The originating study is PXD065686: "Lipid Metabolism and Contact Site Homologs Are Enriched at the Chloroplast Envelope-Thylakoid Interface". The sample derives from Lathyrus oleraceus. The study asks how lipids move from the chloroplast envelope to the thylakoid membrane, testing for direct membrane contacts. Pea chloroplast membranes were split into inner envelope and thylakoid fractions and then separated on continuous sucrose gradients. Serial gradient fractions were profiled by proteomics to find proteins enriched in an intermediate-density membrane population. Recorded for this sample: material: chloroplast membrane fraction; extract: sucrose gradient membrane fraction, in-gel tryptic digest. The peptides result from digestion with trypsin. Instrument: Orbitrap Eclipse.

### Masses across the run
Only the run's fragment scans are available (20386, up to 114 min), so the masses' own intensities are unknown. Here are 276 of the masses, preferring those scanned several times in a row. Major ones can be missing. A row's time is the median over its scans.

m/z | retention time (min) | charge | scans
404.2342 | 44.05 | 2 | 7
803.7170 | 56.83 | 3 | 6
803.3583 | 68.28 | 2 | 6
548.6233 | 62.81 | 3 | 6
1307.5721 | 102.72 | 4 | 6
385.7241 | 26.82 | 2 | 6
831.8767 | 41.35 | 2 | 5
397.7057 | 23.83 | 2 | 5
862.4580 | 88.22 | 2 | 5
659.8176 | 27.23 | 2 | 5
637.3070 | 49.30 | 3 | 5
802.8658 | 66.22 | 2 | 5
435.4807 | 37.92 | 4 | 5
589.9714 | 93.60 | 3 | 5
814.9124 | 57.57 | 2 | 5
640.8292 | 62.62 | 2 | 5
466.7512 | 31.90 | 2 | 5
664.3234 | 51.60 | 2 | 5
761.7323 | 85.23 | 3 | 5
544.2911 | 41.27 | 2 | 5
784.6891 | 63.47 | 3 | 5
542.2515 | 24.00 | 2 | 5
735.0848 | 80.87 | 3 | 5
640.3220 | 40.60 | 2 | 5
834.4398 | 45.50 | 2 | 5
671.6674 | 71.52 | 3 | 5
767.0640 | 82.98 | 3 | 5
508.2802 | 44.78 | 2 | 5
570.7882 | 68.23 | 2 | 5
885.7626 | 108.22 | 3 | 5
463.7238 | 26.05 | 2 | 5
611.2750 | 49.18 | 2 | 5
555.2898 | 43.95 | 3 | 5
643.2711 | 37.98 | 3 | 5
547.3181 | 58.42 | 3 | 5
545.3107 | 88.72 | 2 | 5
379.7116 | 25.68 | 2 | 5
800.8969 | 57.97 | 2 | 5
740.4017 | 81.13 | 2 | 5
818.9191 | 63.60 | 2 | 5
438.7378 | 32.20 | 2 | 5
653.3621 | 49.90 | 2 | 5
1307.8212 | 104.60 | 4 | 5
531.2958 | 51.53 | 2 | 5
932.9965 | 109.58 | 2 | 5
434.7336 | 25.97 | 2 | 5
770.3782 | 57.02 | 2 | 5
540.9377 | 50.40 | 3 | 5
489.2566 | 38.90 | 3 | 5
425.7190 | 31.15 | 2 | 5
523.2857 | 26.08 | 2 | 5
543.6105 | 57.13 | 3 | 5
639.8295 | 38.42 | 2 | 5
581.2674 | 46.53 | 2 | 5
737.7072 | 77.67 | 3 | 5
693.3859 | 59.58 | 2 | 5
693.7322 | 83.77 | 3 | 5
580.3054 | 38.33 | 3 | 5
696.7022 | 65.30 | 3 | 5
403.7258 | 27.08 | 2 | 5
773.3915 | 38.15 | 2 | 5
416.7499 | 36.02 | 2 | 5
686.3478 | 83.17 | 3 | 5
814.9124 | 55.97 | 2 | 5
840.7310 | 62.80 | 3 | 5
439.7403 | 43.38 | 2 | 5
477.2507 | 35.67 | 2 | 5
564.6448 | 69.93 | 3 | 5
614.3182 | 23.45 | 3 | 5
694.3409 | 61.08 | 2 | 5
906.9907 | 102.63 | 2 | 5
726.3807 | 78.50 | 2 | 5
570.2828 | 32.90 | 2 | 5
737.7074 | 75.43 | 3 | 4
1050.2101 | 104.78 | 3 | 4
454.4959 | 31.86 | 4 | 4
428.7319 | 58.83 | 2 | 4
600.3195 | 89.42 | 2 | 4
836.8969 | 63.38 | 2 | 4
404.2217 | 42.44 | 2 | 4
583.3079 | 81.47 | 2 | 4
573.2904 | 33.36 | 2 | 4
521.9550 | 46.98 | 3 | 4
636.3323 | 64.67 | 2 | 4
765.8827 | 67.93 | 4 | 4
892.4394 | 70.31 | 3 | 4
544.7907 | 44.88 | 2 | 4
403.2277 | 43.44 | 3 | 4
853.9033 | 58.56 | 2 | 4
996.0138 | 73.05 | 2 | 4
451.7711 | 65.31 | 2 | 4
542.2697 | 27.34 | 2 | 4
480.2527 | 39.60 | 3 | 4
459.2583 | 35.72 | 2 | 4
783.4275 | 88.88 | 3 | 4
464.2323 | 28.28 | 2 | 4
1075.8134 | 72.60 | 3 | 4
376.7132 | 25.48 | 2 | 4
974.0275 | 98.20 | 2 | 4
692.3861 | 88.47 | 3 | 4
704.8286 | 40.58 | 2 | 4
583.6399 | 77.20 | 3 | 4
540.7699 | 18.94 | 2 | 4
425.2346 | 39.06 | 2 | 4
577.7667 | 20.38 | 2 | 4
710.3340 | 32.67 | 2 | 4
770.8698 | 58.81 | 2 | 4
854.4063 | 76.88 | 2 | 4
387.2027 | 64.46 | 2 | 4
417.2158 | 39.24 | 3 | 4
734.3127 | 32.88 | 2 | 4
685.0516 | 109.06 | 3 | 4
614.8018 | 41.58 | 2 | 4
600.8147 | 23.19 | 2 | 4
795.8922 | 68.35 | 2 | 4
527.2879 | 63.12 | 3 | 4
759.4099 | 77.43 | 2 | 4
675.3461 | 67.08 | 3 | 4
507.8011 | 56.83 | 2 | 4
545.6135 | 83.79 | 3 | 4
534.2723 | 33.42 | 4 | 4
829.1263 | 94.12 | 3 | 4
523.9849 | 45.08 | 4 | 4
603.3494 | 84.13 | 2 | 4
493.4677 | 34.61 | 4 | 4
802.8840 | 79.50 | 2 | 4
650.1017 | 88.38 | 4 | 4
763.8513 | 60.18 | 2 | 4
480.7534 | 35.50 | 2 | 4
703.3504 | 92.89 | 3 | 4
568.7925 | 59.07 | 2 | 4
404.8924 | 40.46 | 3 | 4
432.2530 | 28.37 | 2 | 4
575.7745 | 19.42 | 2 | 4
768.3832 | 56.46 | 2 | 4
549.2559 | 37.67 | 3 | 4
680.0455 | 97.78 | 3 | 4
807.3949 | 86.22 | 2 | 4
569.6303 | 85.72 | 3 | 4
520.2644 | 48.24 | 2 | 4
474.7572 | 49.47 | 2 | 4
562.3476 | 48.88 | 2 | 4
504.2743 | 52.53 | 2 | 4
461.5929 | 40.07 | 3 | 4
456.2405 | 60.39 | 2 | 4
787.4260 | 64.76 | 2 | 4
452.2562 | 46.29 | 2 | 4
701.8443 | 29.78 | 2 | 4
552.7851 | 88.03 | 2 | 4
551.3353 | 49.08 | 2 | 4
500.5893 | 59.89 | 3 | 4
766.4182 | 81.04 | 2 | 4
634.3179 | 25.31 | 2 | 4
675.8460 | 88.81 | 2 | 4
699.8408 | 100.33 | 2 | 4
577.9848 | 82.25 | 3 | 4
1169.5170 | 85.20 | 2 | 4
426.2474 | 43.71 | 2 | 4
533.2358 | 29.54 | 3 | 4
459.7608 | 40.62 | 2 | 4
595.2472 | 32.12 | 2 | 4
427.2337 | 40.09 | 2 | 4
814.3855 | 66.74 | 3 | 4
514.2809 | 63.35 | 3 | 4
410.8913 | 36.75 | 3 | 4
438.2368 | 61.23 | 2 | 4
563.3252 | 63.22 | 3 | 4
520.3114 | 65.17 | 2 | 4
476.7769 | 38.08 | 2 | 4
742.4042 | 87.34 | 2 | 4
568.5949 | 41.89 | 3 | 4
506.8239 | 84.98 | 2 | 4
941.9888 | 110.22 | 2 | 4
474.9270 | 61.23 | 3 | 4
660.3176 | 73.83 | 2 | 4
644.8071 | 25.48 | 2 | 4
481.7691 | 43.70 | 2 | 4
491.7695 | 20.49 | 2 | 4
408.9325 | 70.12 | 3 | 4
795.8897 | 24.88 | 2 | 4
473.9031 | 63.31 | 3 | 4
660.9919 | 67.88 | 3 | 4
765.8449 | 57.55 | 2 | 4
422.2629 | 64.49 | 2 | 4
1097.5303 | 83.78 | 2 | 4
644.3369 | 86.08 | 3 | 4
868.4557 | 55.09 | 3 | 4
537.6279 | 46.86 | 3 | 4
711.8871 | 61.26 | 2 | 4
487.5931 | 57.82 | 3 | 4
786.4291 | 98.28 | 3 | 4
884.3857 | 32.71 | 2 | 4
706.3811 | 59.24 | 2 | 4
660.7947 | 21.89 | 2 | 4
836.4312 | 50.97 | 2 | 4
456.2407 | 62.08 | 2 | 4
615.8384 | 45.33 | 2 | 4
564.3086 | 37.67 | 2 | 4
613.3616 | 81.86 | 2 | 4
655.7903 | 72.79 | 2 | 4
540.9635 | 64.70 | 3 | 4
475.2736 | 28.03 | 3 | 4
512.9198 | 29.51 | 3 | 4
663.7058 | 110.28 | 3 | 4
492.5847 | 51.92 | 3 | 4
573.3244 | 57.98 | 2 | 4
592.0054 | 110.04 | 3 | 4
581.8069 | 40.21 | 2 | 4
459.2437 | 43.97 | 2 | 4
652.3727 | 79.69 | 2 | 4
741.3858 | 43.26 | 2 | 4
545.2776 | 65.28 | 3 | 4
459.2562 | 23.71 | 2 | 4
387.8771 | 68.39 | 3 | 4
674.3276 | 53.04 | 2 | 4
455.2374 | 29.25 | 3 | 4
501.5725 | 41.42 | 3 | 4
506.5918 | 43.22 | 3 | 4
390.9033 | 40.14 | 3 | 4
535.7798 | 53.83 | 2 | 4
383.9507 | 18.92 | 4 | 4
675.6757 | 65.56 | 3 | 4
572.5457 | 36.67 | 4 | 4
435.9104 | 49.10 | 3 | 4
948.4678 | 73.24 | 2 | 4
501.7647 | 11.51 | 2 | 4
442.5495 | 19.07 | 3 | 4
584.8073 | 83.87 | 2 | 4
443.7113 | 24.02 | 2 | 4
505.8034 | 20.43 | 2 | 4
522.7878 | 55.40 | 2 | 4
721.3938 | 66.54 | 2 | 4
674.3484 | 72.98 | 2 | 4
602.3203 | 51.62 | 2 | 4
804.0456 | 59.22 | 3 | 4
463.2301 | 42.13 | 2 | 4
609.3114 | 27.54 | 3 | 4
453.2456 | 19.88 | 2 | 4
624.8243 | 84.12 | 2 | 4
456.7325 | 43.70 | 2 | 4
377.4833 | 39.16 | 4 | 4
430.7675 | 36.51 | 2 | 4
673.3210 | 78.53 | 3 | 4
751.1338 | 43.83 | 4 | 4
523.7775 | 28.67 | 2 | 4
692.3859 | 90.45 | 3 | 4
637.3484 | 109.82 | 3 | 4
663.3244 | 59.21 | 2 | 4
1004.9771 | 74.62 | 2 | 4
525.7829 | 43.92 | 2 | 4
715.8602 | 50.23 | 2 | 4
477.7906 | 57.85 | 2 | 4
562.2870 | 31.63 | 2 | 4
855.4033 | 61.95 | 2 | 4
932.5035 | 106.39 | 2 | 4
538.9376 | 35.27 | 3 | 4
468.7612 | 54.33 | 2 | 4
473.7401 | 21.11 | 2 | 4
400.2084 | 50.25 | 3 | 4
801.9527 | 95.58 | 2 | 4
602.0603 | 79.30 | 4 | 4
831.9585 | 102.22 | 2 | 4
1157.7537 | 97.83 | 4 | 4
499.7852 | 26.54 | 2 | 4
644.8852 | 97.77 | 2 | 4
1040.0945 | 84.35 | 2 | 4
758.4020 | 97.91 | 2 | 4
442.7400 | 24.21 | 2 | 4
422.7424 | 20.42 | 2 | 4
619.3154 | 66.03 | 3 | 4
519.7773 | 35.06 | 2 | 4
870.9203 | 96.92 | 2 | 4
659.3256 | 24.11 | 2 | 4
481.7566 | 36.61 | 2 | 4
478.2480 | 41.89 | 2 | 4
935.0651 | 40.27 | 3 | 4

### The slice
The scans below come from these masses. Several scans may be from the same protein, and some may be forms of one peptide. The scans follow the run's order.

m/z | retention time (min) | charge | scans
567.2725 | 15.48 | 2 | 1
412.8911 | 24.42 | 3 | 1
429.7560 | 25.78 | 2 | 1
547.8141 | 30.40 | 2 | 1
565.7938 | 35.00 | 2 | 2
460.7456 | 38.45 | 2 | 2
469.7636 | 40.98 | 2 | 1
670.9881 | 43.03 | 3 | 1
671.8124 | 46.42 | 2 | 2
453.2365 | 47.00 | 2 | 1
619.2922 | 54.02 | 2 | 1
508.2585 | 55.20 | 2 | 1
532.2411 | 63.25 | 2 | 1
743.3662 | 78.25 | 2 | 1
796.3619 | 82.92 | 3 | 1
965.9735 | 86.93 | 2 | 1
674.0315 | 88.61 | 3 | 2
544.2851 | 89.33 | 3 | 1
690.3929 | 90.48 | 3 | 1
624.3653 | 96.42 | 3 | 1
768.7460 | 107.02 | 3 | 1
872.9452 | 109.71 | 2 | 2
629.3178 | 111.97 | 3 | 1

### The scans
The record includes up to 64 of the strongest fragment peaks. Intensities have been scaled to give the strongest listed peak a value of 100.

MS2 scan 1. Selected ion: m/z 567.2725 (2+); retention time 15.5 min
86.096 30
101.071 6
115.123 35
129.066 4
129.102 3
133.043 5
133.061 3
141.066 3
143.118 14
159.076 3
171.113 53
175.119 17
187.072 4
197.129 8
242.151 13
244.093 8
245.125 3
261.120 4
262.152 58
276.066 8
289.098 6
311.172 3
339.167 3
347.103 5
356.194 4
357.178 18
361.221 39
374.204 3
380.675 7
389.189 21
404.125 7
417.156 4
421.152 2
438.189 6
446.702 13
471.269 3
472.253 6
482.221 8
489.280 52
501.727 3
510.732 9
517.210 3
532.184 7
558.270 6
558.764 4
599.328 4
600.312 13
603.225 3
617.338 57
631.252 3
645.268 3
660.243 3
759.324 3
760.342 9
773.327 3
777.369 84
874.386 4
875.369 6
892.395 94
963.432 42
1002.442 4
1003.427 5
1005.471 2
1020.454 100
Possible peptides:
1) LGADC(+57.02)QQVSR: 0.99
Peak assignments:
m/z 86.096: immonium L/I
m/z 101.071: immonium Q
m/z 129.066: GA internal
m/z 133.043: immonium C(cam)
m/z 143.118: a2+
m/z 159.076: AD-CO internal
m/z 171.113: b2+
m/z 175.119: y1+
m/z 187.072: AD internal
m/z 242.151: b3+
m/z 244.093: GAD internal
m/z 245.125: y2-NH3+
m/z 262.152: y2+
m/z 276.066: DC(+57.02) internal
m/z 289.098: C(+57.02)Q internal
m/z 339.167: b4-H2O+
m/z 347.103: ADC(+57.02) internal
m/z 356.194: QQV internal
m/z 357.178: b4+
m/z 361.221: y3+
m/z 380.675: y6-NH3++
m/z 389.189: y6++
m/z 404.125: DC(+57.02)Q internal
m/z 417.156: C(+57.02)QQ internal
m/z 438.189: y7-NH3++
m/z 446.702: y7++
m/z 471.269: y4-H2O+
m/z 472.253: y4-NH3+
m/z 482.221: y8++
m/z 489.280: y4+
m/z 501.727: y9-H2O++
m/z 510.732: y9++
m/z 517.210: b5+
m/z 532.184: DC(+57.02)QQ internal
m/z 558.270: precursor-H2O++
m/z 558.764: precursor-NH3++
m/z 599.328: y5-H2O+
m/z 600.312: y5-NH3+
m/z 617.338: y5+
m/z 645.268: b6+
m/z 760.342: y6-NH3+
m/z 773.327: b7+
m/z 777.369: y6+
m/z 874.386: y7-H2O+
m/z 875.369: y7-NH3+
m/z 892.395: y7+
m/z 963.432: y8+
m/z 1002.442: y9-H2O+
m/z 1003.427: y9-NH3+
m/z 1020.454: y9+

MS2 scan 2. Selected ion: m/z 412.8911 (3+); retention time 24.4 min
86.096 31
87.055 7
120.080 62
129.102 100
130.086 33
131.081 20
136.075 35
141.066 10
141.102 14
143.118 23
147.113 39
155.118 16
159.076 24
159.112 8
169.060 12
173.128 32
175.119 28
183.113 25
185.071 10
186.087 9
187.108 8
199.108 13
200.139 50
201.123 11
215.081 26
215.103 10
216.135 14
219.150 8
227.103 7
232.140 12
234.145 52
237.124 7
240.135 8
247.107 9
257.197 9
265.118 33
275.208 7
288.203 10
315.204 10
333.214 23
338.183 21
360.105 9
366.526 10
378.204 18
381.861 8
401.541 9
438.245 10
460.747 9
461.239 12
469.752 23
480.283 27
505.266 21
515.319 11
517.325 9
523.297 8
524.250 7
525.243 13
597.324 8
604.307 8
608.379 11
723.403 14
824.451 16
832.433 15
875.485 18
Possible peptides:
1) NLANTDKFVSK: 0.99
Peak assignments:
m/z 86.096: immonium L/I
m/z 87.055: a1+
m/z 120.080: immonium F
m/z 129.102: y1-H2O+
m/z 130.086: y1-NH3+
m/z 147.113: y1+
m/z 200.139: a2+
m/z 216.135: y2-H2O+
m/z 234.145: y2+
m/z 315.204: y3-H2O+
m/z 333.214: y3+
m/z 460.747: y8-H2O++
m/z 461.239: y8-NH3++
m/z 469.752: y8++
m/z 480.283: y4+
m/z 505.266: y9++
m/z 608.379: y5+
m/z 723.403: y6+
m/z 824.451: y7+

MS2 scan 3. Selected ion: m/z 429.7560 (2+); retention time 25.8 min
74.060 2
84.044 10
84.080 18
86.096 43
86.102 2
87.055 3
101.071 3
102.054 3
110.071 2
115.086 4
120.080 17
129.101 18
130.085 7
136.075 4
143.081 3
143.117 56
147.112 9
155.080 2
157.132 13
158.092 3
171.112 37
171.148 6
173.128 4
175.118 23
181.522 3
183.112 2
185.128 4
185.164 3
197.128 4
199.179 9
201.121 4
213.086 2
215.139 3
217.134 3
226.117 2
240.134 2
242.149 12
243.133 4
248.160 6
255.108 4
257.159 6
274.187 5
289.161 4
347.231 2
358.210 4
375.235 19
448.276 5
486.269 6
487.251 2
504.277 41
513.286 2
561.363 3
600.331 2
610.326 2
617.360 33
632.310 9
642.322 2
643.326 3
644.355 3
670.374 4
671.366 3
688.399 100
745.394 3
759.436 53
Possible peptides:
1) VAALETVR: 0.99
Peak assignments:
m/z 74.060: immonium T
m/z 84.044: immonium E-H2O
m/z 86.096: immonium L/I
m/z 102.054: immonium E
m/z 115.086: AA-CO internal
m/z 143.081: AA internal
m/z 143.117: a2+
m/z 157.132: AL-CO internal
m/z 158.092: y1-NH3+
m/z 171.112: b2+
m/z 173.128: TV-CO internal
m/z 175.118: y1+
m/z 183.112: TV-H2O internal
m/z 185.128: AL internal
m/z 201.121: TV internal
m/z 215.139: LE-CO internal
m/z 242.149: b3+
m/z 243.133: LE internal
m/z 257.159: y2-NH3+
m/z 274.187: y2+
m/z 358.210: y3-NH3+
m/z 375.235: y3+
m/z 486.269: y4-H2O+
m/z 487.251: y4-NH3+
m/z 504.277: y4+
m/z 600.331: y5-NH3+
m/z 617.360: y5+
m/z 671.366: y6-NH3+
m/z 688.399: y6+
m/z 759.436: y7+

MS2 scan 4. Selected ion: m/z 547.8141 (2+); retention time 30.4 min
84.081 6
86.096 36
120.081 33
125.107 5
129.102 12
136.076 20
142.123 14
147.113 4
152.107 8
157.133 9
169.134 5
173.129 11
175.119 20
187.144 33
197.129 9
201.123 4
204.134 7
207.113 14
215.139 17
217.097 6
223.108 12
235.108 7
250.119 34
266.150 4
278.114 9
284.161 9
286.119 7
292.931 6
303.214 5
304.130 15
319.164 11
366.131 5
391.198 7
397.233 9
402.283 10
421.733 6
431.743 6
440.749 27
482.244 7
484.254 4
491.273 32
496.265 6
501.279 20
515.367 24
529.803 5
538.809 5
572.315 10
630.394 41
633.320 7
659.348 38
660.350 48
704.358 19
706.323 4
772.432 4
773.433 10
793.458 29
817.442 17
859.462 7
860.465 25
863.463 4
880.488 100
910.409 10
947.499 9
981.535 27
Possible peptides:
1) LTSYDIVKR: 0.99
Peak assignments:
m/z 84.081: immonium K-NH3
m/z 86.096: immonium L/I
m/z 136.076: immonium Y
m/z 175.119: y1+
m/z 187.144: a2+
m/z 197.129: b2-H2O+
m/z 215.139: b2+
m/z 284.161: b3-H2O+
m/z 303.214: y2+
m/z 366.131: SYD internal
m/z 397.233: y6++
m/z 402.283: y3+
m/z 431.743: y7-H2O++
m/z 440.749: y7++
m/z 491.273: y8++
m/z 515.367: y4+
m/z 538.809: precursor-H2O++
m/z 630.394: y5+
m/z 793.458: y6+
m/z 863.463: y7-NH3+
m/z 880.488: y7+
m/z 981.535: y8+

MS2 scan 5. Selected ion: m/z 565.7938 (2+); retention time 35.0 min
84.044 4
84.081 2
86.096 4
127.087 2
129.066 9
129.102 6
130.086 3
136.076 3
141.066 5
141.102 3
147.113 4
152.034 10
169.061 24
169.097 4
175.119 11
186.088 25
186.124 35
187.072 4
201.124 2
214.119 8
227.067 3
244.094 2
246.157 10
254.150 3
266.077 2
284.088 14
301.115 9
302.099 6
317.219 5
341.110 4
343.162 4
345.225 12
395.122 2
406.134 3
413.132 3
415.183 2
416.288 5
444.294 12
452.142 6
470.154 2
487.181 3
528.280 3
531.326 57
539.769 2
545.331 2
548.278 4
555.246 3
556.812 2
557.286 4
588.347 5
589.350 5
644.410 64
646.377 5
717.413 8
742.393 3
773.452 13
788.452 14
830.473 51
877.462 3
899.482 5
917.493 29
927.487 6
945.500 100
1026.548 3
Possible peptides:
1) GQN(+0.98)GELSVVAR: 0.99
Peak assignments:
m/z 84.044: immonium E-H2O
m/z 86.096: immonium L/I
m/z 169.061: b2-NH3+
m/z 175.119: y1+
m/z 186.088: b2+
m/z 187.072: GE internal
m/z 201.124: LS internal
m/z 244.094: QN(+0.98) internal
m/z 246.157: y2+
m/z 284.088: b3-NH3+
m/z 301.115: b3+
m/z 302.099: N(+0.98)GE internal
m/z 341.110: b4-NH3+
m/z 345.225: y3+
m/z 415.183: N(+0.98)GEL internal
m/z 444.294: y4+
m/z 470.154: b5-NH3+
m/z 487.181: b5+
m/z 528.280: y10-H2O++
m/z 531.326: y5+
m/z 557.286: precursor-NH3++
m/z 644.410: y6+
m/z 773.452: y7+
m/z 830.473: y8+
m/z 927.487: y9-H2O+
m/z 945.500: y9+

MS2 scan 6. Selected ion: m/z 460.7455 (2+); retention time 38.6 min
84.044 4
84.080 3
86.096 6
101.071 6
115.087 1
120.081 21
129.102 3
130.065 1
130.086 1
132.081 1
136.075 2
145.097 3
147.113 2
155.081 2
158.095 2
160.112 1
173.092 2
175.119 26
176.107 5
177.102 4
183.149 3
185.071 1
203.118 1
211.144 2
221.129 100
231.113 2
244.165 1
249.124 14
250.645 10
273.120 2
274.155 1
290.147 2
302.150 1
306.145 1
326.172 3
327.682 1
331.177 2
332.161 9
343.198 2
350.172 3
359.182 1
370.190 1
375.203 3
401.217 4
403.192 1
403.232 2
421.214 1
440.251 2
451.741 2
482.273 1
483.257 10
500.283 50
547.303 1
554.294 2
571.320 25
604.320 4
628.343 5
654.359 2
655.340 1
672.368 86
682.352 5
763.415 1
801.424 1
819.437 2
Possible peptides:
1) TFTAPLDR: 0.99
Peak assignments:
m/z 86.096: immonium L/I
m/z 120.081: immonium F
m/z 145.097: TA-CO internal
m/z 155.081: TA-H2O internal
m/z 158.095: y1-NH3+
m/z 173.092: TA internal
m/z 175.119: y1+
m/z 183.149: PL-CO internal
m/z 211.144: PL internal
m/z 221.129: a2+
m/z 231.113: b2-H2O+
m/z 249.124: b2+
m/z 250.645: y4++
m/z 273.120: y2-NH3+
m/z 290.147: y2+
m/z 326.172: PLD internal
m/z 327.682: y6-H2O++
m/z 332.161: b3-H2O+
m/z 350.172: b3+
m/z 401.217: y7-H2O++
m/z 403.232: y3+
m/z 451.741: precursor-H2O++
m/z 482.273: y4-H2O+
m/z 483.257: y4-NH3+
m/z 500.283: y4+
m/z 554.294: y5-NH3+
m/z 571.320: y5+
m/z 654.359: y6-H2O+
m/z 655.340: y6-NH3+
m/z 672.368: y6+
m/z 801.424: y7-H2O+
m/z 819.437: y7+

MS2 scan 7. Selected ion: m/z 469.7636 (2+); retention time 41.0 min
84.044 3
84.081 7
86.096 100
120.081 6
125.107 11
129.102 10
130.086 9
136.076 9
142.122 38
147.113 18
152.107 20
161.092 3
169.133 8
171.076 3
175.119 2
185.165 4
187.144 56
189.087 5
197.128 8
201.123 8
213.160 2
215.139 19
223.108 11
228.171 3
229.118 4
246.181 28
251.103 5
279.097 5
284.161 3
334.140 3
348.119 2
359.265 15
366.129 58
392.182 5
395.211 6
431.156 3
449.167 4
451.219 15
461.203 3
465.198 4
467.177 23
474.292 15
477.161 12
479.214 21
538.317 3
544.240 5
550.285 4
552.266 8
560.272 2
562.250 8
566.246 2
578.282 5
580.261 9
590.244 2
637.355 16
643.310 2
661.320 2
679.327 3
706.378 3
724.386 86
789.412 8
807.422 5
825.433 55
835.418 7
Relative to scan 4, the neutral mass is about 156.10 Da lighter. Recurring here: that scan's b2+. Moved by the same mass: scan 4's y2+ to 147.113 (y1+ here), y3+ to 246.181 (y2+ here), y4+ to 359.265 (y3+ here), y5+ to 474.292 (y4+ here), y6+ to 637.355 (y5+ here).
Possible peptides:
1) LTSYDIVK: 0.99
Peak assignments:
m/z 84.081: immonium K-NH3
m/z 86.096: immonium L/I
m/z 129.102: y1-H2O+
m/z 130.086: y1-NH3+
m/z 136.076: immonium Y
m/z 147.113: y1+
m/z 161.092: TS-CO internal
m/z 171.076: TS-H2O internal
m/z 185.165: IV-CO internal
m/z 187.144: a2+
m/z 189.087: TS internal
m/z 197.128: b2-H2O+
m/z 201.123: DI-CO internal
m/z 213.160: IV internal
m/z 215.139: b2+
m/z 223.108: SY-CO internal
m/z 228.171: y2-H2O+
m/z 229.118: DI internal
m/z 246.181: y2+
m/z 251.103: SY internal
m/z 279.097: YD internal
m/z 284.161: b3-H2O+
m/z 348.119: SYD-H2O internal
m/z 359.265: y3+
m/z 366.129: SYD internal
m/z 392.182: YDI internal
m/z 467.177: TSYD internal
m/z 474.292: y4+
m/z 479.214: SYDI internal
m/z 552.266: a5+
m/z 562.250: b5-H2O+
m/z 580.261: b5+
m/z 637.355: y5+
m/z 706.378: y6-H2O+
m/z 724.386: y6+
m/z 807.422: y7-H2O+
m/z 825.433: y7+

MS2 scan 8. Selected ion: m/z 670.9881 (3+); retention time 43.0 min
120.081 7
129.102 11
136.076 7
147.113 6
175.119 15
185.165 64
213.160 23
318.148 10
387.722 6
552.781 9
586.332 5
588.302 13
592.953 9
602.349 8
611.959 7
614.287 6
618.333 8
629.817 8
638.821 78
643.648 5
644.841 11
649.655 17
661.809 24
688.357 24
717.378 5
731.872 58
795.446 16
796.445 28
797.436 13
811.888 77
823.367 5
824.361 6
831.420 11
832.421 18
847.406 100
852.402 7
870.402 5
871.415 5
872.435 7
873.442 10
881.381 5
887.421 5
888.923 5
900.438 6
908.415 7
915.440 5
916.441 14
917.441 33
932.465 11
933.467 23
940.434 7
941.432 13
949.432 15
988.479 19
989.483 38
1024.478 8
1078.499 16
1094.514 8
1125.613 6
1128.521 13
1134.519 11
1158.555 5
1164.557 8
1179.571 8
Possible peptides:
1) LGM(+15.99)AC(+57.02)SSLASQDRPQFAR: 0.99
Peak assignments:
m/z 120.081: immonium F
m/z 175.119: y1+
m/z 318.148: b3+
m/z 387.722: y6++
m/z 552.781: y9++
m/z 588.302: y10++
m/z 614.287: y16+++
m/z 618.333: y5+
m/z 644.841: y11++
m/z 649.655: precursor-CH4SO+++
m/z 688.357: y12++
m/z 731.872: y13++
m/z 811.888: y14++
m/z 847.406: y15++
m/z 872.435: y7-NH3+
m/z 917.441: y17-CH4SO++
m/z 940.434: y17-H2O++
m/z 949.432: y17++
m/z 1158.555: y10-NH3+

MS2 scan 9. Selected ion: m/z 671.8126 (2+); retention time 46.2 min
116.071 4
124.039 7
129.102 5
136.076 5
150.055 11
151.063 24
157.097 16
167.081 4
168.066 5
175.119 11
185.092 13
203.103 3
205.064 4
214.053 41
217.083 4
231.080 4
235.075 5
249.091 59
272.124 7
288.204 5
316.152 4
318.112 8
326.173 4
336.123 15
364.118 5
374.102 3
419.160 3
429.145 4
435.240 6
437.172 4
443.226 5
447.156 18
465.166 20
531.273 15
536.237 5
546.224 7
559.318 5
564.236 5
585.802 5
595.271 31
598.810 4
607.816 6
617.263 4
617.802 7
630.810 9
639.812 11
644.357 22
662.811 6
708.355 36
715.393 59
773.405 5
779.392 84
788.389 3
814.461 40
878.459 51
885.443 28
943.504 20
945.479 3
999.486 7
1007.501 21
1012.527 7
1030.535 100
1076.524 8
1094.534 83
Possible peptides:
1) TM(+15.99)SEVALC(+57.02)M(+15.99)LR: 0.99
Peak assignments:
m/z 175.119: y1+
m/z 185.092: b2-CH4SO+
m/z 217.083: SE internal
m/z 231.080: b2-H2O+
m/z 235.075: M(+15.99)S internal
m/z 249.091: b2+
m/z 272.124: b3-CH4SO+
m/z 288.204: y2+
m/z 316.152: SEV internal
m/z 318.112: b3-H2O+
m/z 336.123: b3+
m/z 364.118: M(+15.99)SE internal
m/z 435.240: y3+
m/z 437.172: a4+
m/z 447.156: b4-H2O+
m/z 465.166: b4+
m/z 531.273: y4-CH4SO+
m/z 536.237: a5+
m/z 546.224: b5-H2O+
m/z 564.236: b5+
m/z 595.271: y4+
m/z 617.263: b6-H2O+
m/z 639.812: precursor-CH4SO++
m/z 644.357: y5-CH4SO+
m/z 662.811: precursor-H2O++
m/z 708.355: y5+
m/z 715.393: y6-CH4SO+
m/z 779.392: y6+
m/z 814.461: y7-CH4SO+
m/z 878.459: y7+
m/z 943.504: y8-CH4SO+
m/z 1007.501: y8+
m/z 1030.535: y9-CH4SO+
m/z 1076.524: y9-H2O+
m/z 1094.534: y9+

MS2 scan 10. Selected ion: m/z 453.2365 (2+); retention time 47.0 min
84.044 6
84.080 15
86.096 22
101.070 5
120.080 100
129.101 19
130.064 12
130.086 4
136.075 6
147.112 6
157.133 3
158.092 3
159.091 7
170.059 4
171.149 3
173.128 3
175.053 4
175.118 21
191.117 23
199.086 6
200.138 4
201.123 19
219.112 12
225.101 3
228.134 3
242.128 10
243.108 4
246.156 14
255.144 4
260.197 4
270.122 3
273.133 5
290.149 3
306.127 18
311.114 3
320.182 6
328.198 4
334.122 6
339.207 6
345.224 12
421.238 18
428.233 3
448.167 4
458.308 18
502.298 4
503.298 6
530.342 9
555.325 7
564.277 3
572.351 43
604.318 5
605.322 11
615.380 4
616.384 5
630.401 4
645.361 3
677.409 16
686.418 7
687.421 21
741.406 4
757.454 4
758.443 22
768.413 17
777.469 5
Possible peptides:
1) M(+15.99)WNLVAR: 0.99
Peak assignments:
m/z 86.096: immonium L/I
m/z 158.092: y1-NH3+
m/z 159.091: immonium W
m/z 175.118: y1+
m/z 246.156: y2+
m/z 270.122: b2-CH4SO+
m/z 306.127: a2+
m/z 328.198: y3-NH3+
m/z 334.122: b2+
m/z 345.224: y3+
m/z 421.238: precursor-CH4SO++
m/z 448.167: b3+
m/z 458.308: y4+
m/z 555.325: y5-NH3+
m/z 572.351: y5+
m/z 741.406: y6-NH3+
Looks chimeric with: FAALNQLK (2+), giving y1+ 147.112, b2+ 219.112, y2+ 260.197, b3+ 290.149, y4+ 502.298, y5+ 615.380, y6+ 686.418, y7+ 757.454

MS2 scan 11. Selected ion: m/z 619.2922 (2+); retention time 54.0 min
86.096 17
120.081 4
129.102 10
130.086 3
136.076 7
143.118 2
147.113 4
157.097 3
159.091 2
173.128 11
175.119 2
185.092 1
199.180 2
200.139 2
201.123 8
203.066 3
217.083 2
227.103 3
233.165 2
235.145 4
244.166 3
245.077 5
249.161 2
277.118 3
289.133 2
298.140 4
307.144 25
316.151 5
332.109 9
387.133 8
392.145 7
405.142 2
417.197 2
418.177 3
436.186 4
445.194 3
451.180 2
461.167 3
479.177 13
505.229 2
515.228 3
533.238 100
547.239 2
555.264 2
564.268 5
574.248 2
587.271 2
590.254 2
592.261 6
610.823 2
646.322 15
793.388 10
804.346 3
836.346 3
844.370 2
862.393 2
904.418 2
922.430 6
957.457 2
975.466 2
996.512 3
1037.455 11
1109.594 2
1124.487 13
Possible peptides:
1) ISDEFIPEC(+57.02)K: 0.99
Peak assignments:
m/z 86.096: immonium L/I
m/z 120.081: immonium F
m/z 129.102: y1-H2O+
m/z 130.086: y1-NH3+
m/z 147.113: y1+
m/z 173.128: a2+
m/z 201.123: b2+
m/z 203.066: SD internal
m/z 217.083: DE-CO internal
m/z 227.103: PE internal
m/z 245.077: DE internal
m/z 277.118: EF internal
m/z 289.133: y2-H2O+
m/z 298.140: b3-H2O+
m/z 307.144: y2+
m/z 316.151: b3+
m/z 332.109: SDE internal
m/z 387.133: PEC(+57.02) internal
m/z 392.145: DEF internal
m/z 417.197: a4+
m/z 418.177: y3-H2O+
m/z 436.186: y3+
m/z 445.194: b4+
m/z 479.177: SDEF internal
m/z 505.229: DEFI internal
m/z 515.228: y4-H2O+
m/z 533.238: y4+
m/z 564.268: a5+
m/z 574.248: b5-H2O+
m/z 592.261: b5+
m/z 646.322: y5+
m/z 793.388: y6+
m/z 904.418: y7-H2O+
m/z 922.430: y7+
m/z 1037.455: y8+
m/z 1124.487: y9+

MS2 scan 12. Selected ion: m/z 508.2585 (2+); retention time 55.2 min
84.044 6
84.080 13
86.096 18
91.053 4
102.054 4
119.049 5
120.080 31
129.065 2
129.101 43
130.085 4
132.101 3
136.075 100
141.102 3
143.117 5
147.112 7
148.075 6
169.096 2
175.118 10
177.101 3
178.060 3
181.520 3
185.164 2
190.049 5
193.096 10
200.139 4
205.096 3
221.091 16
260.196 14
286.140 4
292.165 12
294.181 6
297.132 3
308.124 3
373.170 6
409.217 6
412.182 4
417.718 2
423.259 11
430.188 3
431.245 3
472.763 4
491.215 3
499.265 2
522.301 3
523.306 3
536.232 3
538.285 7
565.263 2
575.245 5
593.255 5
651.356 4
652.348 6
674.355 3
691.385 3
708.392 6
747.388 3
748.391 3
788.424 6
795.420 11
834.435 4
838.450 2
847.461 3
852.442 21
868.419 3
Possible peptides:
1) YGSGLDYKL: 0.99
Peak assignments:
m/z 84.080: immonium K-NH3
m/z 86.096: immonium L/I
m/z 132.101: y1+
m/z 136.075: immonium Y
m/z 193.096: a2+
m/z 221.091: b2+
m/z 260.196: y2+
m/z 286.140: GLD internal
m/z 292.165: YK internal
m/z 308.124: b3+
m/z 373.170: SGLD internal
m/z 417.718: y8-H2O++
m/z 423.259: y3+
m/z 538.285: y4+
m/z 565.263: a6+
m/z 575.245: b6-H2O+
m/z 593.255: b6+
m/z 708.392: y6+
m/z 795.420: y7+
m/z 834.435: y8-H2O+
m/z 852.442: y8+

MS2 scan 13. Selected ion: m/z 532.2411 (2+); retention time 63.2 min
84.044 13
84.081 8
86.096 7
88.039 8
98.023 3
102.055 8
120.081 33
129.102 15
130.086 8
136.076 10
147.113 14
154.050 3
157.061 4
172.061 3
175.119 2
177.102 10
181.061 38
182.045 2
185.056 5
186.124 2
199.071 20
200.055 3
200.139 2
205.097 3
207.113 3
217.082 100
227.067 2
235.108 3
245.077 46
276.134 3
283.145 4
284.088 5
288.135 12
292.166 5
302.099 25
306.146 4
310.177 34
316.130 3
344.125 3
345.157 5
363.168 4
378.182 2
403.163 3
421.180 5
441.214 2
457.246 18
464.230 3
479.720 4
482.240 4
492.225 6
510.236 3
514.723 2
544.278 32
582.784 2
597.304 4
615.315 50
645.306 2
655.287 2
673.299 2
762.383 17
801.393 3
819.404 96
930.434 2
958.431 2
Possible peptides:
1) DEGFASFYK: 0.99
Peak assignments:
m/z 84.044: immonium E-H2O
m/z 84.081: immonium K-NH3
m/z 88.039: a1+
m/z 102.055: immonium E
m/z 120.081: immonium F
m/z 129.102: y1-H2O+
m/z 130.086: y1-NH3+
m/z 136.076: immonium Y
m/z 147.113: y1+
m/z 177.102: GF-CO internal
m/z 205.097: GF internal
m/z 207.113: SF-CO internal
m/z 217.082: a2+
m/z 227.067: b2-H2O+
m/z 235.108: SF internal
m/z 245.077: b2+
m/z 276.134: GFA internal
m/z 284.088: b3-H2O+
m/z 288.135: FAS-H2O internal
m/z 292.166: y2-H2O+
m/z 302.099: b3+
m/z 306.146: FAS internal
m/z 310.177: y2+
m/z 363.168: GFAS internal
m/z 457.246: y3+
m/z 544.278: y4+
m/z 597.304: y5-H2O+
m/z 615.315: y5+
m/z 762.383: y6+
m/z 801.393: y7-H2O+
m/z 819.404: y7+
m/z 930.434: y8-H2O+

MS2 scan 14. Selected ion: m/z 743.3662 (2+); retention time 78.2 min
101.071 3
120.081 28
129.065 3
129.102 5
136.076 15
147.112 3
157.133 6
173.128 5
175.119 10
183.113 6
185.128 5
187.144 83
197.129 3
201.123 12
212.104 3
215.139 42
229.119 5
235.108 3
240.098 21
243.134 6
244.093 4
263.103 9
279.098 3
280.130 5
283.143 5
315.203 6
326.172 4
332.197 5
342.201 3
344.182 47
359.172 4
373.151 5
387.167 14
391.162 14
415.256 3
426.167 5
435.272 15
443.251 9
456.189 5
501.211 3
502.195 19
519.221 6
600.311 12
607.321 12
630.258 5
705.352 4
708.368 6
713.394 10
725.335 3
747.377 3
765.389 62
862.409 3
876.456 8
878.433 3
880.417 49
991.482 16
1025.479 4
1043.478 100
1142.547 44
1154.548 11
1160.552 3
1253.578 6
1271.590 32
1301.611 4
Possible peptides:
1) TLEVYDGTGDFLR: 0.99
Peak assignments:
m/z 120.081: immonium F
m/z 136.076: immonium Y
m/z 175.119: y1+
m/z 187.144: a2+
m/z 197.129: b2-H2O+
m/z 201.123: EV-CO internal
m/z 215.139: b2+
m/z 229.119: EV internal
m/z 235.108: DF-CO internal
m/z 243.134: LE internal
m/z 263.103: DF internal
m/z 279.098: YD internal
m/z 326.172: b3-H2O+
m/z 342.201: LEV internal
m/z 344.182: b3+
m/z 415.256: a4+
m/z 435.272: y3+
m/z 443.251: b4+
m/z 607.321: y5+
m/z 708.368: y6+
m/z 747.377: y7-H2O+
m/z 765.389: y7+
m/z 862.409: y8-H2O+
m/z 880.417: y8+
m/z 1043.478: y9+
m/z 1142.547: y10+
m/z 1253.578: y11-H2O+
m/z 1271.590: y11+

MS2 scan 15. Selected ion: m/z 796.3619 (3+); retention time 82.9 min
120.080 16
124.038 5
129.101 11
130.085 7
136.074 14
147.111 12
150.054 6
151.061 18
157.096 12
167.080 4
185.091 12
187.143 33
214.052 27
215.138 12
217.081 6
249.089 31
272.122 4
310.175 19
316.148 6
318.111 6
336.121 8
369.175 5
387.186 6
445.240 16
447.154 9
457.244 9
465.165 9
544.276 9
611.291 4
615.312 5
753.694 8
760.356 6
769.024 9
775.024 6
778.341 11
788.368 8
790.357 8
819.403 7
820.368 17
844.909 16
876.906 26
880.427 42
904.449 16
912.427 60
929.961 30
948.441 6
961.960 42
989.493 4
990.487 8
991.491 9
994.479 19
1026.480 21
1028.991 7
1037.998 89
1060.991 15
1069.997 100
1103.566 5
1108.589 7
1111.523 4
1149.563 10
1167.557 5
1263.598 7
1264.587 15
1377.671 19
Against scan 9, the neutral mass is about 1044.45 Da heavier. The peaks in common include that scan's b2+, b3+ and b4+.
Possible peptides:
1) TM(+15.99)SEVALC(+57.02)M(+15.99)LRDEGFASFYK: 0.99
Peak assignments:
m/z 120.080: immonium F
m/z 129.101: y1-H2O+
m/z 130.085: y1-NH3+
m/z 136.074: immonium Y
m/z 147.111: y1+
m/z 185.091: b2-CH4SO+
m/z 217.081: SE internal
m/z 249.089: b2+
m/z 272.122: b3-CH4SO+
m/z 310.175: y2+
m/z 316.148: SEV internal
m/z 318.111: b3-H2O+
m/z 336.121: b3+
m/z 387.186: SEVA internal
m/z 447.154: b4-H2O+
m/z 457.244: y3+
m/z 465.165: b4+
m/z 544.276: y4+
m/z 615.312: y5+
m/z 775.024: precursor-CH4SO+++
m/z 788.368: y13-CH4SO++
m/z 790.357: precursor-H2O+++
m/z 819.403: y7+
m/z 820.368: y13++
m/z 844.909: y14-CH4SO++
m/z 876.906: y14++
m/z 880.427: y15-CH4SO++
m/z 912.427: y15++
m/z 929.961: y16-CH4SO++
m/z 948.441: y8+
m/z 961.960: y16++
m/z 994.479: y17-CH4SO++
m/z 1026.480: y17++
m/z 1037.998: y18-CH4SO++
m/z 1060.991: y18-H2O++
m/z 1069.997: y18++

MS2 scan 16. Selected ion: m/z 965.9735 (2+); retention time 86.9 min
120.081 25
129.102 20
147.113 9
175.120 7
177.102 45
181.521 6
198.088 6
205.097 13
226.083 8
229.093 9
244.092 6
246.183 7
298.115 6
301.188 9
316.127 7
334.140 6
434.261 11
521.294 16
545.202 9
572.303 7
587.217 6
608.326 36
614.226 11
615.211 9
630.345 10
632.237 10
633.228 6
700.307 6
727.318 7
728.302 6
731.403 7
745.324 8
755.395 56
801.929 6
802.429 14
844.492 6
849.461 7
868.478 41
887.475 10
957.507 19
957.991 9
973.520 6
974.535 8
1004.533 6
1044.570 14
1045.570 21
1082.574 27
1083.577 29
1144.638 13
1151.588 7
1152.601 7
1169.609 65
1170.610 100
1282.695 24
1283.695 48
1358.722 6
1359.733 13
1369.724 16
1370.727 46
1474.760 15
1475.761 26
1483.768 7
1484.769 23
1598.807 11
Possible peptides:
1) GFENNSLSDVIFSSSTVK: 0.99
Peak assignments:
m/z 120.081: immonium F
m/z 129.102: y1-H2O+
m/z 147.113: y1+
m/z 177.102: a2+
m/z 205.097: b2+
m/z 226.083: EN-H2O internal
m/z 229.093: NN internal
m/z 244.092: EN internal
m/z 246.183: y2+
m/z 316.127: b3-H2O+
m/z 334.140: b3+
m/z 434.261: y4+
m/z 521.294: y5+
m/z 545.202: b5-NH3+
m/z 608.326: y6+
m/z 632.237: b6-NH3+
m/z 745.324: b7-NH3+
m/z 755.395: y7+
m/z 868.478: y8+
m/z 1082.574: y10+
m/z 1083.577: y10+ isotope
m/z 1151.588: y11-H2O+
m/z 1152.601: y11-H2O+ isotope
m/z 1169.609: y11+
m/z 1282.695: y12+
m/z 1369.724: y13+
m/z 1483.768: y14+

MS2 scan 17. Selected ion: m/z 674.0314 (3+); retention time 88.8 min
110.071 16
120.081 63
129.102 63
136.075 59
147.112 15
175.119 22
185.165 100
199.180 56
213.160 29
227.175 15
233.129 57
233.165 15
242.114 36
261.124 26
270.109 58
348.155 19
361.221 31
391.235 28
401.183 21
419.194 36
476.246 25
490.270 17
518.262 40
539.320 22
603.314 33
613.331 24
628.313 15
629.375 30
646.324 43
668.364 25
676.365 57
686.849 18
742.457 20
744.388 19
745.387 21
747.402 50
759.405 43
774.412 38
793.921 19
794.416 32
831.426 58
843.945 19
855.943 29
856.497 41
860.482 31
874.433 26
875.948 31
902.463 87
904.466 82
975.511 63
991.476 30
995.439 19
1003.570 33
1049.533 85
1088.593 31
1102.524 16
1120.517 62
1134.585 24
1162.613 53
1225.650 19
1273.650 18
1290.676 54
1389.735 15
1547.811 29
Possible peptides:
1) VIPYSAVQLFAYETYKK: 0.99
Peak assignments:
m/z 120.081: immonium F
m/z 129.102: y1-H2O+
m/z 136.075: immonium Y
m/z 147.112: y1+
m/z 185.165: a2+
m/z 213.160: b2+
m/z 348.155: PYS internal
m/z 419.194: PYSA internal
m/z 518.262: PYSAV internal
m/z 539.320: y4+
m/z 603.314: y15+++
m/z 613.331: b6-H2O+
m/z 646.324: PYSAVQ internal
m/z 668.364: y5+
m/z 774.412: y13++
m/z 831.426: y6+
m/z 855.943: y14++
m/z 902.463: y7+
m/z 904.466: y15++
m/z 1049.533: y8+
m/z 1162.613: y9+
m/z 1273.650: y10-NH3+
m/z 1290.676: y10+
m/z 1389.735: y11+
m/z 1547.811: y13+

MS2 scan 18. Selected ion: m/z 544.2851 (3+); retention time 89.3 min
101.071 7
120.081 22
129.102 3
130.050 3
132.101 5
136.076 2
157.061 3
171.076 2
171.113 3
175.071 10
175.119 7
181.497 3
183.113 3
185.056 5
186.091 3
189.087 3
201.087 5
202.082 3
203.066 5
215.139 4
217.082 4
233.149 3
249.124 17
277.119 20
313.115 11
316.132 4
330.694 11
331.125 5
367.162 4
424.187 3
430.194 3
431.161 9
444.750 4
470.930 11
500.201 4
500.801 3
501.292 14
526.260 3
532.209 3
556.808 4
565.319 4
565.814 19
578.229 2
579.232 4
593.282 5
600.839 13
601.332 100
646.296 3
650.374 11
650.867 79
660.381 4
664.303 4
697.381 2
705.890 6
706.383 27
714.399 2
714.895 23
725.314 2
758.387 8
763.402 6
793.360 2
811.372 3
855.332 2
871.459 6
Possible peptides: unidentified

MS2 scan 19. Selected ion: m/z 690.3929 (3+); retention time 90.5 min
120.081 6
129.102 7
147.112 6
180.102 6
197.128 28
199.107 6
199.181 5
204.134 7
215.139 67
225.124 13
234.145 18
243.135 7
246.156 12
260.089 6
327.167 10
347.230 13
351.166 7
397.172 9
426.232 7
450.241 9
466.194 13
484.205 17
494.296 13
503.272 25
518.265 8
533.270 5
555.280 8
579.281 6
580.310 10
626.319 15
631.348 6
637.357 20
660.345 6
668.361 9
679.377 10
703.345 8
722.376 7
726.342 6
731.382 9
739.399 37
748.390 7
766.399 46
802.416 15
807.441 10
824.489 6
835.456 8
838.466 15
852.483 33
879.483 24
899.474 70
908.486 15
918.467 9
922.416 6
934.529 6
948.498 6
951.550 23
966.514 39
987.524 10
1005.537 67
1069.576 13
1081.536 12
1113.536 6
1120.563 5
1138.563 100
Possible peptides:
1) LPLTNEAIVIPTQVNYVGK: 0.99
Peak assignments:
m/z 129.102: y1-H2O+
m/z 147.112: y1+
m/z 204.134: y2+
m/z 225.124: y4-NH3++
m/z 327.167: PTQ internal
m/z 426.232: PLTN internal
m/z 503.272: y9++
m/z 555.280: PLTNE internal
m/z 580.310: y5+
m/z 626.319: PLTNEA internal
m/z 668.361: b6+
m/z 679.377: y6+
m/z 703.345: PTQVNY internal
m/z 722.376: b7-NH3+
m/z 739.399: b7+
m/z 807.441: y7+
m/z 824.489: a8+
m/z 835.456: b8-NH3+
m/z 852.483: b8+
m/z 908.486: y8+
m/z 934.529: b9-NH3+
m/z 951.550: b9+
m/z 987.524: y9-H2O+
m/z 1005.537: y9+

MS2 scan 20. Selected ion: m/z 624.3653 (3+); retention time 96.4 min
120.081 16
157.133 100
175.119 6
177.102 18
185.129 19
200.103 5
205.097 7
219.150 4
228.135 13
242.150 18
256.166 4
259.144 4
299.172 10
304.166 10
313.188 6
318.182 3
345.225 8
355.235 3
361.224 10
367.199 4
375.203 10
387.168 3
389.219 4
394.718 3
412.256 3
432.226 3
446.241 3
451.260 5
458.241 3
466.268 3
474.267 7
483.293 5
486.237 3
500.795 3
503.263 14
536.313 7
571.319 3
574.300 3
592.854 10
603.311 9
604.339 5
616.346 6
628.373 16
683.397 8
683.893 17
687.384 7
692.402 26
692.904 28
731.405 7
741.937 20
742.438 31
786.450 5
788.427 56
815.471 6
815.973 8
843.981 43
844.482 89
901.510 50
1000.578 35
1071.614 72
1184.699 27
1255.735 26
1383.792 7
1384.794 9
Possible peptides:
1) AIGFVQAIAVIGKEEGIR: 0.99
Peak assignments:
m/z 120.081: immonium F
m/z 157.133: a2+
m/z 175.119: y1+
m/z 177.102: GF-CO internal
m/z 185.129: b2+
m/z 200.103: QA internal
m/z 205.097: GF internal
m/z 228.135: VQ internal
m/z 242.150: b3+
m/z 256.166: AIA internal
m/z 299.172: VQA internal
m/z 304.166: GFV internal
m/z 313.188: QAI internal
m/z 318.182: IGF internal
m/z 345.225: y3+
m/z 355.235: AIAV internal
m/z 361.224: a4+
m/z 375.203: FVQ internal
m/z 389.219: b4+
m/z 394.718: y7++
m/z 412.256: VQAI internal
m/z 432.226: GFVQ internal
m/z 446.241: FVQA internal
m/z 451.260: y8++
m/z 474.267: y4+
m/z 500.795: y9++
m/z 536.313: y10++
m/z 592.854: y11++
m/z 603.311: y5+
m/z 616.346: b6+
m/z 628.373: y12++
m/z 683.397: y13-H2O++
m/z 683.893: y13-NH3++
m/z 687.384: b7+
m/z 692.402: y13++
m/z 692.904: y13++ isotope
m/z 731.405: y6+
m/z 741.937: y14++
m/z 742.438: y14++ isotope
m/z 788.427: y7+
m/z 815.471: y15++
m/z 815.973: y15++ isotope
m/z 843.981: y16++
m/z 901.510: y8+
m/z 1000.578: y9+
m/z 1071.614: y10+
m/z 1184.699: y11+
m/z 1255.735: y12+
m/z 1383.792: y13+
m/z 1384.794: y13+ isotope

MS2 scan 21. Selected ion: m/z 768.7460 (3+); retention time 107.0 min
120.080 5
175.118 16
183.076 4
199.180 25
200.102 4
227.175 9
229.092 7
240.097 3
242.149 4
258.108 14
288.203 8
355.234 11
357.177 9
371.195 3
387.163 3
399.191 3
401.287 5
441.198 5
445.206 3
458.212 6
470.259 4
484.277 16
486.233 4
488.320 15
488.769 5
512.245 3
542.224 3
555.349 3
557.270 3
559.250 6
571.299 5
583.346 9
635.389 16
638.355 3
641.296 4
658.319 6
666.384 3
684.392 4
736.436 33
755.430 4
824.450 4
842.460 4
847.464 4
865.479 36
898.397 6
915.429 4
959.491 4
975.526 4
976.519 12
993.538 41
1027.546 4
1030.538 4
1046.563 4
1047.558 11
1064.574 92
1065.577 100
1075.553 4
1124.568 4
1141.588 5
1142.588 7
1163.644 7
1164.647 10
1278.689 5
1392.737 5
Possible peptides:
1) LIQEVTASANNVAQETFSLIR: 0.99
Peak assignments:
m/z 120.080: immonium F
m/z 175.118: y1+
m/z 199.180: a2+
m/z 200.102: AQ internal
m/z 227.175: b2+
m/z 229.092: NN internal
m/z 240.097: QE-H2O internal
m/z 242.149: IQ internal
m/z 258.108: QE internal
m/z 288.203: y2+
m/z 355.234: b3+
m/z 357.177: QEV internal
m/z 371.195: IQE internal
m/z 387.163: SANN internal
m/z 401.287: y3+
m/z 470.259: IQEV internal
m/z 484.277: b4+
m/z 488.320: y4+
m/z 555.349: a5+
m/z 583.346: b5+
m/z 635.389: y5+
m/z 666.384: b6-H2O+
m/z 684.392: b6+
m/z 736.436: y6+
m/z 755.430: b7+
m/z 824.450: b8-H2O+
m/z 842.460: b8+
m/z 847.464: y7-H2O+
m/z 865.479: y7+
m/z 975.526: y8-H2O+
m/z 976.519: y8-NH3+
m/z 993.538: y8+
m/z 1027.546: b10+
m/z 1046.563: y9-H2O+
m/z 1047.558: y9-NH3+
m/z 1064.574: y9+
m/z 1065.577: y9+ isotope
m/z 1124.568: b11-NH3+
m/z 1141.588: b11+
m/z 1142.588: b11+ isotope
m/z 1163.644: y10+

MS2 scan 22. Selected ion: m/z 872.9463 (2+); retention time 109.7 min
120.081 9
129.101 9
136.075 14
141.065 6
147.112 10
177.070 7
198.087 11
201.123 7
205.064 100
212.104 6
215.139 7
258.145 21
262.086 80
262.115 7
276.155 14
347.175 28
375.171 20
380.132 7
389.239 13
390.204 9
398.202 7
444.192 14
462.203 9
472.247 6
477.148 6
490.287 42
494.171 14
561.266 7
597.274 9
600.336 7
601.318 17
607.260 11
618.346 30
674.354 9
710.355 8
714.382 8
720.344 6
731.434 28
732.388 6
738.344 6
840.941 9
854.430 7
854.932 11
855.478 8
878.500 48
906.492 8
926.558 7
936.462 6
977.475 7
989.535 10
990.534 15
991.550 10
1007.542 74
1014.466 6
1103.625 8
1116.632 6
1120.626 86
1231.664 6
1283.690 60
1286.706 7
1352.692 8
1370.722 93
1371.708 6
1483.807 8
Possible peptides:
1) M(+15.99)GGLSYLEFLQTLEK: 0.99
Peak assignments:
m/z 120.081: immonium F
m/z 129.101: y1-H2O+
m/z 136.075: immonium Y
m/z 141.065: b2-CH4SO+
m/z 147.112: y1+
m/z 177.070: a2+
m/z 198.087: b3-CH4SO+
m/z 201.123: LS internal
m/z 205.064: b2+
m/z 215.139: TL internal
m/z 258.145: y2-H2O+
m/z 262.086: b3+
m/z 276.155: y2+
m/z 347.175: a4+
m/z 375.171: b4+
m/z 389.239: y3+
m/z 390.204: LEF internal
m/z 398.202: b5-CH4SO+
m/z 444.192: b5-H2O+
m/z 462.203: b5+
m/z 490.287: y4+
m/z 561.266: b6-CH4SO+
m/z 600.336: y5-H2O+
m/z 601.318: y5-NH3+
m/z 607.260: b6-H2O+
m/z 618.346: y5+
m/z 674.354: b7-CH4SO+
m/z 710.355: a7+
m/z 720.344: b7-H2O+
m/z 731.434: y6+
m/z 738.344: b7+
m/z 840.941: precursor-CH4SO++
m/z 878.500: y7+
m/z 989.535: y8-H2O+
m/z 1007.542: y8+
m/z 1014.466: b9+
m/z 1120.626: y9+
m/z 1283.690: y10+
m/z 1370.722: y11+
m/z 1483.807: y12+

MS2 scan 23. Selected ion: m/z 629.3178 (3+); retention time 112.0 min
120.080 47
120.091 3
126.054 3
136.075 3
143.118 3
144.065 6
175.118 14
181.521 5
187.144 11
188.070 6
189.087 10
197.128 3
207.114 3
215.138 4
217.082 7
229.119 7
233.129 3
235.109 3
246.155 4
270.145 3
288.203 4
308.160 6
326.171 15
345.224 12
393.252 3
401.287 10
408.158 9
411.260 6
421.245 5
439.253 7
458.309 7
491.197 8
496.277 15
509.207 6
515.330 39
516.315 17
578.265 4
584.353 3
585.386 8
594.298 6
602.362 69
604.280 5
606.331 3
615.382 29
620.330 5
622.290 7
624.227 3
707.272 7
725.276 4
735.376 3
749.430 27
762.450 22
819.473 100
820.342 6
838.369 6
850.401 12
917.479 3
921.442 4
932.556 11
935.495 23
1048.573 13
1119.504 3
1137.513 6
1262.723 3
Possible peptides:
1) DTPYM(+15.99)TILDAFSGIVAR: 0.99
Peak assignments:
m/z 120.080: immonium F
m/z 136.075: immonium Y
m/z 175.118: y1+
m/z 187.144: TI-CO internal
m/z 189.087: a2+
m/z 197.128: TI-H2O internal
m/z 207.114: FS-CO internal
m/z 215.138: TI internal
m/z 217.082: b2+
m/z 229.119: LD internal
m/z 235.109: FS internal
m/z 246.155: y2+
m/z 345.224: y3+
m/z 408.158: PYM(+15.99) internal
m/z 458.309: y4+
m/z 509.207: TPYM(+15.99) internal
m/z 515.330: y5+
m/z 584.353: y6-H2O+
m/z 602.362: y6+
m/z 622.290: PYM(+15.99)TI internal
m/z 624.227: b5+
m/z 707.272: b6-H2O+
m/z 725.276: b6+
m/z 735.376: PYM(+15.99)TIL internal
m/z 749.430: y7+
m/z 820.342: b7-H2O+
m/z 838.369: b7+
m/z 917.479: y9-H2O+
m/z 935.495: y9+
m/z 1048.573: y10+
m/z 1119.504: b10-H2O+
m/z 1137.513: b10+
m/z 1262.723: y12+

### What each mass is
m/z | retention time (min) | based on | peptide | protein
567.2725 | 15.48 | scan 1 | LGADC(+57.02)QQVSR | ABC transporter B member 26 (A0A9D4YC04)
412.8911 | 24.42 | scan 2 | NLANTDKFVSK | Peptidase M16C associated domain-containing protein (A0A9D4XR61)
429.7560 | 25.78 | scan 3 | VAALETVR | CRAL-TRIO domain-containing protein (A0A9D4VV54)
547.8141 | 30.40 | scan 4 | LTSYDIVKR | Uncharacterized protein (A0A9D4Y2V5)
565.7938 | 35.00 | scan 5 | GQN(+0.98)GELSVVAR | Uncharacterized protein (A0A9D4Y2V5)
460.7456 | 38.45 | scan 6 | TFTAPLDR | Uncharacterized protein (A0A9D4Y2V5)
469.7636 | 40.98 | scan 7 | LTSYDIVK | Uncharacterized protein (A0A9D4Y2V5)
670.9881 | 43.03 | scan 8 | LGM(+15.99)AC(+57.02)SSLASQDRPQFAR | CRAL-TRIO domain-containing protein (A0A9D4VV54)
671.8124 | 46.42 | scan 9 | TM(+15.99)SEVALC(+57.02)M(+15.99)LR | Uncharacterized protein (A0A9D4Y2V5)
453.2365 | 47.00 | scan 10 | M(+15.99)WNLVAR | ABC transporter B member 26 (A0A9D4YC04)
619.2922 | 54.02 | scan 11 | ISDEFIPEC(+57.02)K | Peptidase M16C associated domain-containing protein (A0A9D4XR61)
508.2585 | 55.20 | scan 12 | YGSGLDYKL | Lycopene beta-cyclase (A0A9D4XF07)
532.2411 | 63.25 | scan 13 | DEGFASFYK | Uncharacterized protein (A0A9D4Y2V5)
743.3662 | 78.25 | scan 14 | TLEVYDGTGDFLR | Peptidase M16C associated domain-containing protein (A0A9D4XR61)
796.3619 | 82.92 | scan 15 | TM(+15.99)SEVALC(+57.02)M(+15.99)LRDEGFASFYK | Uncharacterized protein (A0A9D4Y2V5)
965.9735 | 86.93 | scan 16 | GFENNSLSDVIFSSSTVK | Lycopene beta-cyclase (A0A9D4XF07)
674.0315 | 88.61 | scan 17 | VIPYSAVQLFAYETYKK | Uncharacterized protein (A0A9D4Y2V5)
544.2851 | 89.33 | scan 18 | unknown | -
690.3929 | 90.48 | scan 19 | LPLTNEAIVIPTQVNYVGK | Peptidase M16C associated domain-containing protein (A0A9D4XR61)
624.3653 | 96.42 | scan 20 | AIGFVQAIAVIGKEEGIR | Uncharacterized protein (A0A9D4Y2V5)
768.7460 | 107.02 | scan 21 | LIQEVTASANNVAQETFSLIR | ABC transporter B member 26 (A0A9D4YC04)
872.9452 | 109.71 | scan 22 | M(+15.99)GGLSYLEFLQTLEK | Peptidase M16C associated domain-containing protein (A0A9D4XR61)
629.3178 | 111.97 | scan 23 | DTPYM(+15.99)TILDAFSGIVAR | Uncharacterized protein (A0A9D4Y2V5)

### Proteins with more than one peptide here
- Scans 1, 10 and 21: 3 peptides of ABC transporter B member 26 (KIW84_023056, A0A9D4YC04). These scans cover residues 126-132, 237-246 and 304-324 of its 737 residues.
- Scans 2, 11, 14, 19 and 22: 5 peptides of Peptidase M16C associated domain-containing protein (KIW84_046508, A0A9D4XR61). These scans cover residues 95-104, 787-801, 837-847, 868-886 and 950-962 of its 1065 residues.
- Scans 3 and 8: 2 peptides of CRAL-TRIO domain-containing protein (KIW84_075952, A0A9D4VV54). These scans cover residues 70-77 and 269-286 of its 480 residues.
- Scans 4, 5, 6, 7, 9, 13, 15, 17, 20 and 23: 10 peptides of Uncharacterized protein (KIW84_034204, A0A9D4Y2V5). These scans cover residues 124-131, 151-168, 181-197, 201-211, 244-263, 330-346 and 371-379 of its 406 residues.
- Scans 12 and 16: 2 peptides of Lycopene beta-cyclase (KIW84_043374, A0A9D4XF07). These scans cover residues 292-309 and 583-591 of its 591 residues.